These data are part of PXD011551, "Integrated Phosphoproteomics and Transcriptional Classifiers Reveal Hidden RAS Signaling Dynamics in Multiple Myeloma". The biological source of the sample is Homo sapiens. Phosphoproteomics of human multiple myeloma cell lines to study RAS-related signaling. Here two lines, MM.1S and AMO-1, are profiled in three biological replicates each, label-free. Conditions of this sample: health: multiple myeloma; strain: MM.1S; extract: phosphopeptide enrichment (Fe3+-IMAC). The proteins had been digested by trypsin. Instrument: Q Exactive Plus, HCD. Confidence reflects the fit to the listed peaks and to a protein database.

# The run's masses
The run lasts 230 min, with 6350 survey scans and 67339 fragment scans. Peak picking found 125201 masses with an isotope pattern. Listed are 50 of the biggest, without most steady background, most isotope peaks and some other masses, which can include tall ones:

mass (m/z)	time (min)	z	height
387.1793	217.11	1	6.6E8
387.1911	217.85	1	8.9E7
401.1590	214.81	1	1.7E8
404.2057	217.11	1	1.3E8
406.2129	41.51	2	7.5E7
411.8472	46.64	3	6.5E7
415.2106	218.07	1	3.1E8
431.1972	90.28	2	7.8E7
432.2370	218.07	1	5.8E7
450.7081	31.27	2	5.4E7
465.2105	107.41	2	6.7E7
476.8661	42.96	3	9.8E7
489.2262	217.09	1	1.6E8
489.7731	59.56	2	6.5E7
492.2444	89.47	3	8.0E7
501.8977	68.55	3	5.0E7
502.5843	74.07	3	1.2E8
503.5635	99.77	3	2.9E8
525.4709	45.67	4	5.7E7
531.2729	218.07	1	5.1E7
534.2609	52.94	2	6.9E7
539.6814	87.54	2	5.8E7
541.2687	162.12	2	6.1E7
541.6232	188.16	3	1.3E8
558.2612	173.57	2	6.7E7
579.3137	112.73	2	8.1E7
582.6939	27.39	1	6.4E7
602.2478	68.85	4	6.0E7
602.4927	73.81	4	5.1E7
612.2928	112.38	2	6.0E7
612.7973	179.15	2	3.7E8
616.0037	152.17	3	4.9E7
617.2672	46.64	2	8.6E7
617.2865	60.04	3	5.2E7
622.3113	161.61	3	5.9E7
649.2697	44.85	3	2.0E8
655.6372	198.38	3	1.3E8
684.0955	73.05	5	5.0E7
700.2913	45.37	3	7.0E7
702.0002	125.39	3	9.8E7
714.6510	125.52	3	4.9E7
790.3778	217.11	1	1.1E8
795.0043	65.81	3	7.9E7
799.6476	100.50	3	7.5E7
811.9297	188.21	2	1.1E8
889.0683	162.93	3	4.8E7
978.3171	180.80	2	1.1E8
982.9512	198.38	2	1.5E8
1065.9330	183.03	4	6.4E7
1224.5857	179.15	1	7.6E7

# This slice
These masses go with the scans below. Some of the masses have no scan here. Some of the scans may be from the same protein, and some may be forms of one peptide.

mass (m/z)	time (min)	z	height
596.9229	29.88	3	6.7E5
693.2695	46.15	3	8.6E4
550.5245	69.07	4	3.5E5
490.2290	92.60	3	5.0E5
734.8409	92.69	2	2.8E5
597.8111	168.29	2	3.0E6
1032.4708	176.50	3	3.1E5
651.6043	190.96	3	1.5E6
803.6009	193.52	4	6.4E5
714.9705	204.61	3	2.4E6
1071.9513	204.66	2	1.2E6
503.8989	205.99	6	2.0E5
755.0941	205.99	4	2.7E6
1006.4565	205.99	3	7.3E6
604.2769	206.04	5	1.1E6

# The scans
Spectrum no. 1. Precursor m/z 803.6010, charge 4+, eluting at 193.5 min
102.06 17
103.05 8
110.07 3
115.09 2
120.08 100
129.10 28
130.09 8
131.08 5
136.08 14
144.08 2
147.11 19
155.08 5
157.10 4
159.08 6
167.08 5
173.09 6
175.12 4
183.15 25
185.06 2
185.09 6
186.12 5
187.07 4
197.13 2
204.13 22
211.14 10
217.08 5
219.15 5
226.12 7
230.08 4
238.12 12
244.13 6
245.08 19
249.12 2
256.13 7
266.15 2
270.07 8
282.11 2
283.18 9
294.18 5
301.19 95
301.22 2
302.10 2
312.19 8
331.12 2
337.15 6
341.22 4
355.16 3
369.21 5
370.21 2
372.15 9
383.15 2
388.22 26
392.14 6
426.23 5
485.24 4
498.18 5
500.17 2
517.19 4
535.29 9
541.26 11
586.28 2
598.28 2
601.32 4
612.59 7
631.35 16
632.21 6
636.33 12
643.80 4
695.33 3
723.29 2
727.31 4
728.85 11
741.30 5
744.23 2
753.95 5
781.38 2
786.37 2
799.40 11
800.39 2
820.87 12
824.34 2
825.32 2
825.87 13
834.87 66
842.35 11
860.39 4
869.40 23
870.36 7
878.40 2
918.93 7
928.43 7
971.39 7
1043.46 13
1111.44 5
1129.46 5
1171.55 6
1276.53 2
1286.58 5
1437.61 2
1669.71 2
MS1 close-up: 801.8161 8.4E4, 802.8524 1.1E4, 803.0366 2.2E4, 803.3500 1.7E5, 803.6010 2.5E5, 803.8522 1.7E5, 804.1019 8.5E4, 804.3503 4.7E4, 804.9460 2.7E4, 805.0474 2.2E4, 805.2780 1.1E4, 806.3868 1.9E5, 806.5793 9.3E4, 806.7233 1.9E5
Peak labels: 102.06 [immonium E] | 120.08 [immonium F] | 129.10 [y1-H2O] | 130.09 [y1-NH3] | 131.08 [a2] | 136.08 [immonium Y] | 147.11 [y1] | 155.08 [int PG] | 157.10 [int SP-CO] | 159.08 [b2] | 167.08 [int SP-H2O] | 183.15 [int PI-CO] | 185.09 [int SP] | 186.12 [y2-H2O] | 187.07 [int GE] | 197.13 [int VP] | 204.13 [y2] | 211.14 [int PI] | 217.08 [int ED-CO] | 230.08 [int ND] | 238.12 [b3-H2O] | 244.13 [int DK] | 245.08 [int ED] | 249.12 [int TF] | 256.13 [b3] | 283.18 [y3-H2O] | 294.18 [int PIT-H2O] | 301.19 [y3] | 302.10 [int DGE] | 312.19 [int PIT] | 331.12 [int TND] | 341.22 [a4] | 369.21 [b4] | 370.21 [y4-H2O] | 388.22 [y4] | 392.14 [int DEF] | 426.23 [int PITN] | 535.29 [y5] | 541.26 [int PITND] | 586.28 [y10 2+] | 598.28 [int PITNDG] | 612.59 [y16 3+] | 636.33 [y6] | 643.80 [y11 2+] | 728.85 [y13 2+] | 781.38 [y7-H2O] | 786.37 [y14 2+] | 799.40 [y7] | 820.87 [y15-H3PO4 2+] | 869.40 [y16-H3PO4 2+] | 918.93 [y17-H3PO4 2+] | 928.43 [y8] | 1043.46 [y9] | 1111.44 [b11-H2O] | 1129.46 [b11] | 1171.55 [y10] | 1276.53 [b12] | 1286.58 [y11]
Possible identities:
  ASPITNDGEDEFVPS(ph)DGLDKDEYTFSPGK as its M+1 isotope 99%

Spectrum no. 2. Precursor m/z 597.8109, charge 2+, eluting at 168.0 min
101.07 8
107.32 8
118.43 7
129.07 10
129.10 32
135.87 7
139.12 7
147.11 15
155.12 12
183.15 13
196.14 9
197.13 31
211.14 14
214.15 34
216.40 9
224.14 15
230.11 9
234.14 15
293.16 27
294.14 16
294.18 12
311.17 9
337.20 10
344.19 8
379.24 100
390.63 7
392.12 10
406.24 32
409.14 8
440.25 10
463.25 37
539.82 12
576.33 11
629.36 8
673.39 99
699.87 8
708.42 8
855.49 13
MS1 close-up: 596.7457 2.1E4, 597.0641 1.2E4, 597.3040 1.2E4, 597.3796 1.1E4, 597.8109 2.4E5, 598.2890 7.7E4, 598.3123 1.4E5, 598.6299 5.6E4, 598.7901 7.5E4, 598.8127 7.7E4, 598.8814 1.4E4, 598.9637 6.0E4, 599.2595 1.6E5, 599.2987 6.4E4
Peak labels: 101.07 [a1] | 129.10 [y1-H2O] | 147.11 [y1] | 183.15 [int LP-CO] | 211.14 [int LP] | 214.15 [a2] | 224.14 [b2-H2O] | 230.11 [int TQ] | 234.14 [y2] | 311.17 [b3-H3PO4] | 337.20 [y6 2+] | 344.19 [y3-H2O] | 392.12 [b3-NH3] | 409.14 [b3] | 440.25 [int PLTQ] | 463.25 [y4] | 576.33 [y5] | 673.39 [y6] | 855.49 [y8-H3PO4]
Possible identities:
  QLS(ph)LPLTQSK 99%

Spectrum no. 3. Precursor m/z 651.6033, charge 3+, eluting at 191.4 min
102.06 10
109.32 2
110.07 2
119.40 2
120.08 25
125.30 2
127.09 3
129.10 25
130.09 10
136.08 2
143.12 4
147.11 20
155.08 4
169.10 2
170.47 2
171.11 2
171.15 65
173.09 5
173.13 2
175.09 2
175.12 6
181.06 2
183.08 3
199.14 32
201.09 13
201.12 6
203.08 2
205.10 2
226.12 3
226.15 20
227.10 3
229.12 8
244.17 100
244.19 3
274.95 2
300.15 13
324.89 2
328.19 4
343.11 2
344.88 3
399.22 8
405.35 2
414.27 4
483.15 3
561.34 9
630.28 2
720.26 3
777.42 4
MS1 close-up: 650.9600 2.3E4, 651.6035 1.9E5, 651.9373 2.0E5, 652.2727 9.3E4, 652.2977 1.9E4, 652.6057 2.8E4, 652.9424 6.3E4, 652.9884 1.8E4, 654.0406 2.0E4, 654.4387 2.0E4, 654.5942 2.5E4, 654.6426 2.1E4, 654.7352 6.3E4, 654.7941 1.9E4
Peak labels: 102.06 [immonium E] | 120.08 [immonium F] | 129.10 [y1-H2O] | 130.09 [y1-NH3] | 143.12 [int AV-CO] | 147.11 [y1] | 171.11 [int AV] | 171.15 [a2] | 173.09 [int EA-CO] | 183.08 [int EA-H2O] | 199.14 [b2] | 201.09 [int EA] | 201.12 [int VE-CO] | 205.10 [int FG] | 226.15 [y2-H2O] | 229.12 [int VE] | 244.17 [y2] | 300.15 [int VEA] | 328.19 [b3] | 399.22 [b4] | 414.27 [y4] | 561.34 [y5] | 777.42 [y7]
Possible identities:
  VVEAVNS(ph)DS(ph)DSEFGIPK 75%
  VVEAVNSDS(ph)DS(ph)EFGIPK 10%
  VVEAVNS(ph)DSDS(ph)EFGIPK 10%
The site of the modification is ambiguous.

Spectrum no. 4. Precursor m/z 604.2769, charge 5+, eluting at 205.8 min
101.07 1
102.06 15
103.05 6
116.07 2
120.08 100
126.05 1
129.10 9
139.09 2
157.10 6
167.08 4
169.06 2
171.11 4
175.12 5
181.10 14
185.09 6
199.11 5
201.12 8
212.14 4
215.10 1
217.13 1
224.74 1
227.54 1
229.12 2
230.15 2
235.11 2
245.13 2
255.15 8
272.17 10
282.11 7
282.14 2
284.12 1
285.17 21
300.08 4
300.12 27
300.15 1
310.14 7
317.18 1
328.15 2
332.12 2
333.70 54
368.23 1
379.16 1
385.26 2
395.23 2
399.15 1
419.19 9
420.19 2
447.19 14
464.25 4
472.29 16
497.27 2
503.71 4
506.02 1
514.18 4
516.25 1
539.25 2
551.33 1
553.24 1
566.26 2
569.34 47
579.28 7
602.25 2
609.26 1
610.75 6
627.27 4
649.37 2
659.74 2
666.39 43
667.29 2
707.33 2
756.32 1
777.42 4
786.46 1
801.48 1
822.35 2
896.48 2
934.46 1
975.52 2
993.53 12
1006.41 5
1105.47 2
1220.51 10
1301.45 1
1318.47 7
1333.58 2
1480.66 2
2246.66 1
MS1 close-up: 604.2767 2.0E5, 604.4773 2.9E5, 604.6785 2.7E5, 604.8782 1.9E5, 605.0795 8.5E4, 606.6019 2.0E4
Peak labels: 101.07 [immonium Q] | 102.06 [immonium E] | 120.08 [immonium F] | 157.10 [int PS-CO] | 167.08 [int PS-H2O] | 171.11 [int PT-CO] | 175.12 [y1] | 181.10 [int PT-H2O] | 185.09 [int PS] | 199.11 [int PT] | 201.12 [int SL] | 212.14 [b2-H2O] | 215.10 [int DV] | 217.13 [int FP-CO] | 229.12 [int DI] | 230.15 [b2] | 235.11 [int SF] | 245.13 [int FP] | 255.15 [y2-NH3] | 272.17 [y2] | 282.11 [int PSD-H2O] | 282.14 [int PPS] | 285.17 [y5 2+] | 300.12 [int PSD] | 300.15 [b3-NH3] | 317.18 [b3] | 333.70 [y6 2+] | 368.23 [y3-NH3] | 385.26 [y3] | 395.23 [int PPSL] | 447.19 [int FPSD] | 464.25 [b4] | 472.29 [y4] | 497.27 [y9 2+] | 503.71 [b9-H3PO4 2+] | 551.33 [y5-H2O] | 553.24 [b10-H3PO4 2+] | 569.34 [y5] | 579.28 [b5] | 610.75 [b11-H3PO4 2+] | 649.37 [y6-NH3] | 659.74 [b11 2+] | 666.39 [y6] | 667.29 [b12-H3PO4 2+] | 707.33 [b6] | 777.42 [y7-H2O] | 822.35 [b7] | 896.48 [y8] | 975.52 [y9-H2O] | 993.53 [y9] | 1006.41 [b9-H3PO4] | 1105.47 [b10-H3PO4] | 1220.51 [b11-H3PO4] | 1301.45 [b11-NH3] | 1318.47 [b11] | 1333.58 [b12-H3PO4] | 1480.66 [b13-H3PO4]
Possible identities:
  KTSFDQDS(ph)DVDIFPSDFPTEPPSLPR 99%

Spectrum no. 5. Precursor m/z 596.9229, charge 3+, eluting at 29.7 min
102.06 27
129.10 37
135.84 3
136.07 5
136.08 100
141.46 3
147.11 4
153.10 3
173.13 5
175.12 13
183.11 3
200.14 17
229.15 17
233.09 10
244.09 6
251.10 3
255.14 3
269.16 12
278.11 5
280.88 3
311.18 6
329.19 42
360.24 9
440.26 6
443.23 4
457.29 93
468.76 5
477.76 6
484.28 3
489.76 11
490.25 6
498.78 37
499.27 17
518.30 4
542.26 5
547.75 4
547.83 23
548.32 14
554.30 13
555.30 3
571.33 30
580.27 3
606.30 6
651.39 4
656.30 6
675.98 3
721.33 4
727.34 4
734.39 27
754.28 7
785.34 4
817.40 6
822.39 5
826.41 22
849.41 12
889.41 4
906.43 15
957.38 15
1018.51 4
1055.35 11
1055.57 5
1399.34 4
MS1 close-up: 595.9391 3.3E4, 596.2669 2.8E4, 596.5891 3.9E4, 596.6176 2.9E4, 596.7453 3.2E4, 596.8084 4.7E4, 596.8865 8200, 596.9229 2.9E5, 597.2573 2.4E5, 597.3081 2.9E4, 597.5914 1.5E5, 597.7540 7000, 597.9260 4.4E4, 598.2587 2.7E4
Peak labels: 102.06 [immonium E] | 129.10 [y1-H2O] | 136.08 [immonium Y] | 147.11 [y1] | 183.11 [b2-NH3] | 200.14 [b2] | 229.15 [y4 2+] | 244.09 [int EN] | 269.16 [b3-H3PO4] | 278.11 [int YN] | 311.18 [int PGR] | 360.24 [y3] | 440.26 [y4-NH3] | 457.29 [y4] | 542.26 [b6-H3PO4] | 554.30 [y5-NH3] | 571.33 [y5] | 656.30 [b7-H3PO4] | 734.39 [y6] | 754.28 [b7] | 785.34 [b8-H3PO4] | 849.41 [y7] | 889.41 [y8-NH3] | 906.43 [y8] | 957.38 [b10-H3PO4] | 1055.35 [b10]
Possible identities:
  KAS(ph)GSENEGDYNPGRK 75%
  KASGS(ph)ENEGDYNPGRK 25%
The site of the modification is ambiguous.

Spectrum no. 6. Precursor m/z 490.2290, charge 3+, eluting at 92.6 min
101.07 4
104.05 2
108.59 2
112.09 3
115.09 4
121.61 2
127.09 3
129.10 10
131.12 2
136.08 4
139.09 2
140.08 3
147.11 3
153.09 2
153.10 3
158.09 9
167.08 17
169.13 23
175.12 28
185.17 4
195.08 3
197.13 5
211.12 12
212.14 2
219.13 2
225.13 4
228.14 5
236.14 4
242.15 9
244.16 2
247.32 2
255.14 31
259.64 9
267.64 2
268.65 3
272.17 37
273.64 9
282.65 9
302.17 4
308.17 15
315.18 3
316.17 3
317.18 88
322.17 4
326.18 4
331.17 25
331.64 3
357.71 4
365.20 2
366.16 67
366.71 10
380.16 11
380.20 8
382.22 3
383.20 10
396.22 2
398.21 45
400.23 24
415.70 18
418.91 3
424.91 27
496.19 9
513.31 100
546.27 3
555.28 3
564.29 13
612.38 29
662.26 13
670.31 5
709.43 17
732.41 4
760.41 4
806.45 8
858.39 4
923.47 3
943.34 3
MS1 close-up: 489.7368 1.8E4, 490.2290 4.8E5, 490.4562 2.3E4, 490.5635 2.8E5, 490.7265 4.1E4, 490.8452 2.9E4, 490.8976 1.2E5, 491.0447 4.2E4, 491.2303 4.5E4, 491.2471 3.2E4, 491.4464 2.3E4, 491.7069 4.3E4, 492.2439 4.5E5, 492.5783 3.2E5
Peak labels: 101.07 [immonium Q] | 112.09 [immonium R-NH3] | 158.09 [b3 2+] | 169.13 [int PV-CO] | 175.12 [y1] | 197.13 [int PV] | 211.12 [b2-NH3] | 228.14 [b2] | 242.15 [int LQ] | 255.14 [y2-NH3] | 272.17 [y2] | 315.18 [b3] | 331.64 [b6-H3PO4 2+] | 380.16 [b7-H3PO4 2+] | 382.22 [y3-H2O] | 383.20 [y3-NH3] | 398.21 [b4-H3PO4] | 400.23 [y3] | 496.19 [b4] | 513.31 [y4] | 612.38 [y5] | 662.26 [b6-H3PO4] | 709.43 [y6] | 858.39 [b8-H3PO4]
Possible identities:
  ARST(ph)PS(ph)PVLQPR 85%
  ARS(ph)TPS(ph)PVLQPR 15%
The site of the modification is ambiguous.

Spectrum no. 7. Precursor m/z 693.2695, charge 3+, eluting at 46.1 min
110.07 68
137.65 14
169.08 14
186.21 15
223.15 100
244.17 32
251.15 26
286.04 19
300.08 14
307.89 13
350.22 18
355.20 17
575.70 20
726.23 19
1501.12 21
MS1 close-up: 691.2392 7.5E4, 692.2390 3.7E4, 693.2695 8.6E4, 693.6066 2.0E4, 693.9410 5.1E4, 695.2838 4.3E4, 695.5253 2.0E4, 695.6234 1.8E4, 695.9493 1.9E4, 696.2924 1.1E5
Peak labels: 110.07 [immonium H] | 223.15 [a2] | 244.17 [y2] | 251.15 [b2] | 350.22 [b3] | 355.20 [y3-H2O]
Possible identities:
  HIVSNDSSDSDDES(ph)HEPK 15%
  HIVSNDSSDS(ph)DDESHEPK 10%
  HIVSNDS(ph)SDSDDESHEPK 10%
  HIVSNDSS(ph)DSDDESHEPK 10%
The site of the modification is ambiguous.

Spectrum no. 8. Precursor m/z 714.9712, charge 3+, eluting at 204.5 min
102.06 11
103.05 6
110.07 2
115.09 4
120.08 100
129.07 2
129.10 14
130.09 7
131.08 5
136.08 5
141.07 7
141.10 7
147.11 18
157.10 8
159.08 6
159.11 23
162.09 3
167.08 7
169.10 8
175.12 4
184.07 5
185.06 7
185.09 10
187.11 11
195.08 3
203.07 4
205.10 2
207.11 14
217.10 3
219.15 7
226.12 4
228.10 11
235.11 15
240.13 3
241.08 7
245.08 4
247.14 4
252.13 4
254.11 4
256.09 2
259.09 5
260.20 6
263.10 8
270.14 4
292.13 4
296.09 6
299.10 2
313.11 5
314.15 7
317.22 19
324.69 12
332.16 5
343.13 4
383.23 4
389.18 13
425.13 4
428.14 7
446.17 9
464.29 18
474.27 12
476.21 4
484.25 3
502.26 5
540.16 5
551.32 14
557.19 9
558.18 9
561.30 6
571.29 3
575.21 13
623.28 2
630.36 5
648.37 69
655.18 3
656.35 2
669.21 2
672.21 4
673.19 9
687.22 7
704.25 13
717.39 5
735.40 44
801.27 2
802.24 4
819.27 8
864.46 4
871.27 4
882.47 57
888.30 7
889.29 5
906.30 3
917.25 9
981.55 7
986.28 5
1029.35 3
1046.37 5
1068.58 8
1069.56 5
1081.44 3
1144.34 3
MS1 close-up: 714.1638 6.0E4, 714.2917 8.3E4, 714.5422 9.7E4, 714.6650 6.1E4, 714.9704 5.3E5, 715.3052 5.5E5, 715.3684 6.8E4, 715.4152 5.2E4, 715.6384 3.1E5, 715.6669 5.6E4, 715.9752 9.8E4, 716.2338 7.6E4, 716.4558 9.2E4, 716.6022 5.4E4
Peak labels: 102.06 [immonium E] | 120.08 [immonium F] | 129.10 [y1-H2O] | 130.09 [y1-NH3] | 131.08 [int SA-CO] | 141.07 [int SA-H2O] | 147.11 [y1] | 157.10 [int SP-CO] | 159.08 [int SA] | 159.11 [y3 2+] | 167.08 [int SP-H2O] | 169.10 [int SV-H2O] | 185.06 [int DS-H2O] | 185.09 [int SP] | 187.11 [int SV] | 203.07 [int DS] | 205.10 [int FG] | 219.15 [int VF-CO] | 235.11 [a2] | 241.08 [int EE-H2O] | 245.08 [int ED] | 247.14 [int VF] | 259.09 [int EE] | 260.20 [y2] | 263.10 [b2] | 292.13 [int SFG] | 314.15 [int FSP-H2O] | 317.22 [y3] | 324.69 [y6 2+] | 332.16 [int FSP] | 389.18 [int PSFG] | 446.17 [b4-H3PO4] | 464.29 [y4] | 502.26 [int PSFGL] | 551.32 [y5] | 561.30 [y11-H2O 2+] | 575.21 [b5-H3PO4] | 630.36 [y6-H2O] | 648.37 [y6] | 655.18 [b5-H2O] | 673.19 [b5] | 704.25 [b6-H3PO4] | 717.39 [y7-H2O] | 735.40 [y7] | 819.27 [b7-H3PO4] | 864.46 [y8-H2O] | 882.47 [y8] | 906.30 [b8-H3PO4] | 917.25 [b7] | 981.55 [y9] | 986.28 [b8-H2O] | 1068.58 [y10] | 1144.34 [b10-H2O]
Possible identities:
  FDS(ph)NEEDSASVFSPSFGLK 99%

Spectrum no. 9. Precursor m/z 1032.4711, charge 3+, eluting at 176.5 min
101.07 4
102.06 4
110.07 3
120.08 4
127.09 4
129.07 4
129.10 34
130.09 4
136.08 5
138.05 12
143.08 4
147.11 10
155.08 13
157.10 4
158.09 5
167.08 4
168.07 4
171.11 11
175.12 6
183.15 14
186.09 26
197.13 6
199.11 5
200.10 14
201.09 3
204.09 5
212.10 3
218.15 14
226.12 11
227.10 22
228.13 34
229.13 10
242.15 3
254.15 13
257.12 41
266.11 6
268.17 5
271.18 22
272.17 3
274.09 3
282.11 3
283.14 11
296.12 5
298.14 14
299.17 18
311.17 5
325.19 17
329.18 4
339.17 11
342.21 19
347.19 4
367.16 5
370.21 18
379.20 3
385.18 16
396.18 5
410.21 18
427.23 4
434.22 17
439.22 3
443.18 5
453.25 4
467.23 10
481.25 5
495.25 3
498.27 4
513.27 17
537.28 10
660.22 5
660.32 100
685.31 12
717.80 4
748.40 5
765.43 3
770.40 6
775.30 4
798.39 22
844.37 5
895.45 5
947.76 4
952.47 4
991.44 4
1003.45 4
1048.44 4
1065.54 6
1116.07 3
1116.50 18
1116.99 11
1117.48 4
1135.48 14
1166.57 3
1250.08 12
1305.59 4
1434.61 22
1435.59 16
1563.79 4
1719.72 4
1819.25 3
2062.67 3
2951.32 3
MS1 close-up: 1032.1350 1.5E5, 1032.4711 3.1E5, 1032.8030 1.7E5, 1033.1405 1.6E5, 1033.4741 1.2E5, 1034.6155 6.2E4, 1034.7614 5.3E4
Peak labels: 101.07 [immonium Q] | 102.06 [immonium E] | 120.08 [immonium F] | 129.10 [y1-H2O] | 130.09 [y1-NH3] | 147.11 [y1] | 171.11 [b2] | 186.09 [int GGA] | 200.10 [int GAA] | 218.15 [y2] | 228.13 [b3] | 257.12 [int AQG] | 268.17 [int GPL] | 271.18 [a4] | 283.14 [int QGP] | 298.14 [int PEA] | 299.17 [b4] | 329.18 [y3-H2O] | 342.21 [a5] | 347.19 [y3] | 370.21 [b5] | 434.22 [y4] | 443.18 [int PESE] | 498.27 [b6] | 513.27 [int PEASK] | 537.28 [b7-H2O] | 660.32 [y6] | 717.80 [y14-H3PO4 2+] | 748.40 [b9-NH3] | 765.43 [b9] | 844.37 [y8-H3PO4] | 991.44 [y9-H3PO4] | 1003.45 [y20-H3PO4 2+] | 1116.50 [y22-H3PO4 2+] | 1250.08 [y25-H3PO4 2+] | 1434.61 [y14-H3PO4] | 1719.72 [y17-H3PO4]
Possible identities:
  LGGAAQGPLPEASKGDLPSDSGFS(ph)DPESEAK as its M+1 isotope 98%

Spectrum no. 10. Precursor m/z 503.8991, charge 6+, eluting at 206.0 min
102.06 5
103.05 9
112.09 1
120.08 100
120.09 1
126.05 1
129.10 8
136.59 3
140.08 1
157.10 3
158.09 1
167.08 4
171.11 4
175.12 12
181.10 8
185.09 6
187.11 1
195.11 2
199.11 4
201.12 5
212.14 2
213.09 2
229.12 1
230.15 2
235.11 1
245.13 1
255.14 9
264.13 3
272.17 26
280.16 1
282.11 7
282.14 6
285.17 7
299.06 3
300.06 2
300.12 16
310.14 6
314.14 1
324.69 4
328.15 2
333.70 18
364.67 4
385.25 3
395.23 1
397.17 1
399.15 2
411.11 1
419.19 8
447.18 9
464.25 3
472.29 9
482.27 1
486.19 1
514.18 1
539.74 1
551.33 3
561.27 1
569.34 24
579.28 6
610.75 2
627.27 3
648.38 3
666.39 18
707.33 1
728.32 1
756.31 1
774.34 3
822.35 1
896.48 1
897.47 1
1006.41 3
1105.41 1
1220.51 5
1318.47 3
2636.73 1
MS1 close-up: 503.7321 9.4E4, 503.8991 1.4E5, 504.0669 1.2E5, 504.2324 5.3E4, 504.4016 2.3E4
Peak labels: 102.06 [immonium E] | 112.09 [immonium R-NH3] | 120.08 [immonium F] | 136.59 [y2 2+] | 157.10 [int PS-CO] | 158.09 [y1-NH3] | 167.08 [int PS-H2O] | 171.11 [int PT-CO] | 175.12 [y1] | 181.10 [int PT-H2O] | 185.09 [int PS] | 195.11 [int PP] | 199.11 [int PT] | 201.12 [int SL] | 212.14 [b2-H2O] | 229.12 [int DI] | 230.15 [b2] | 235.11 [int SF] | 245.13 [int FP] | 255.14 [y2-NH3] | 264.13 [int PPS-H2O] | 272.17 [y2] | 282.11 [int PSD-H2O] | 282.14 [int PPS] | 285.17 [y5 2+] | 300.12 [int PSD] | 310.14 [int PTE-H2O] | 324.69 [y6-H2O 2+] | 328.15 [int PTE] | 333.70 [y6 2+] | 385.25 [y3] | 395.23 [int PPSL] | 447.18 [int FPSD] | 464.25 [b4] | 472.29 [y4] | 551.33 [y5-H2O] | 561.27 [b5-H2O] | 569.34 [y5] | 579.28 [b5] | 610.75 [b11-H3PO4 2+] | 648.38 [y6-H2O] | 666.39 [y6] | 707.33 [b6] | 822.35 [b7] | 896.48 [y8] | 1006.41 [b9-H3PO4] | 1220.51 [b11-H3PO4] | 1318.47 [b11]
Possible identities:
  KTSFDQDS(ph)DVDIFPSDFPTEPPSLPR as its M+1 isotope 98%

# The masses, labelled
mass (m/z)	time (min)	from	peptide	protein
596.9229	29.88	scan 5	KAS(ph)GSENEGDYNPGRK (site uncertain)	TOP2B
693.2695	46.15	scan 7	HIVSNDSSDSDDES(ph)HEPK (only a guess)	PLA2G4A, if the peptide is right
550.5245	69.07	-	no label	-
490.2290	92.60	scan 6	ARST(ph)PS(ph)PVLQPR (site uncertain)	DOT1L
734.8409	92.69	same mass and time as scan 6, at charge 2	ARST(ph)PS(ph)PVLQPR (site uncertain)	DOT1L
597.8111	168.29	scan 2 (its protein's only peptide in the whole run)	QLS(ph)LPLTQSK	MTMR12 (rests on one peptide)
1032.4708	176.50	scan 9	LGGAAQGPLPEASKGDLPSDSGFS(ph)DPESEAK as its M+1 isotope	DOT1L
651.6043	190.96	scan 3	VVEAVNS(ph)DS(ph)DSEFGIPK (site uncertain)	TOP2B
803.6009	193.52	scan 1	ASPITNDGEDEFVPS(ph)DGLDKDEYTFSPGK as its M+1 isotope	TOP2B
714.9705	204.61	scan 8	FDS(ph)NEEDSASVFSPSFGLK	TOP2B
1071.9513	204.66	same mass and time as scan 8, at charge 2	FDS(ph)NEEDSASVFSPSFGLK	TOP2B
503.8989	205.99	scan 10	KTSFDQDS(ph)DVDIFPSDFPTEPPSLPR as its M+1 isotope	TOP2B
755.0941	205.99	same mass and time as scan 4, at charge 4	KTSFDQDS(ph)DVDIFPSDFPTEPPSLPR	TOP2B
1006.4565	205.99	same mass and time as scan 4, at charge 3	KTSFDQDS(ph)DVDIFPSDFPTEPPSLPR	TOP2B
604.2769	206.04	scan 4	KTSFDQDS(ph)DVDIFPSDFPTEPPSLPR	TOP2B

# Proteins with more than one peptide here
- Scans 1, 3, 4, 5, 8 and 10: 5 peptides of DNA topoisomerase 2-beta (TOP2B, Q02880). These scans cover residues 1399-1427, 1464-1482, 1516-1532, 1548-1563 and 1574-1599 of its 1626 residues.
- Scans 6 and 9: 2 peptides of Histone-lysine N-methyltransferase, H3 lysine-79 specific (DOT1L, Q8TEK3). These scans cover residues 897-908 and 1012-1042 of its 1537 residues.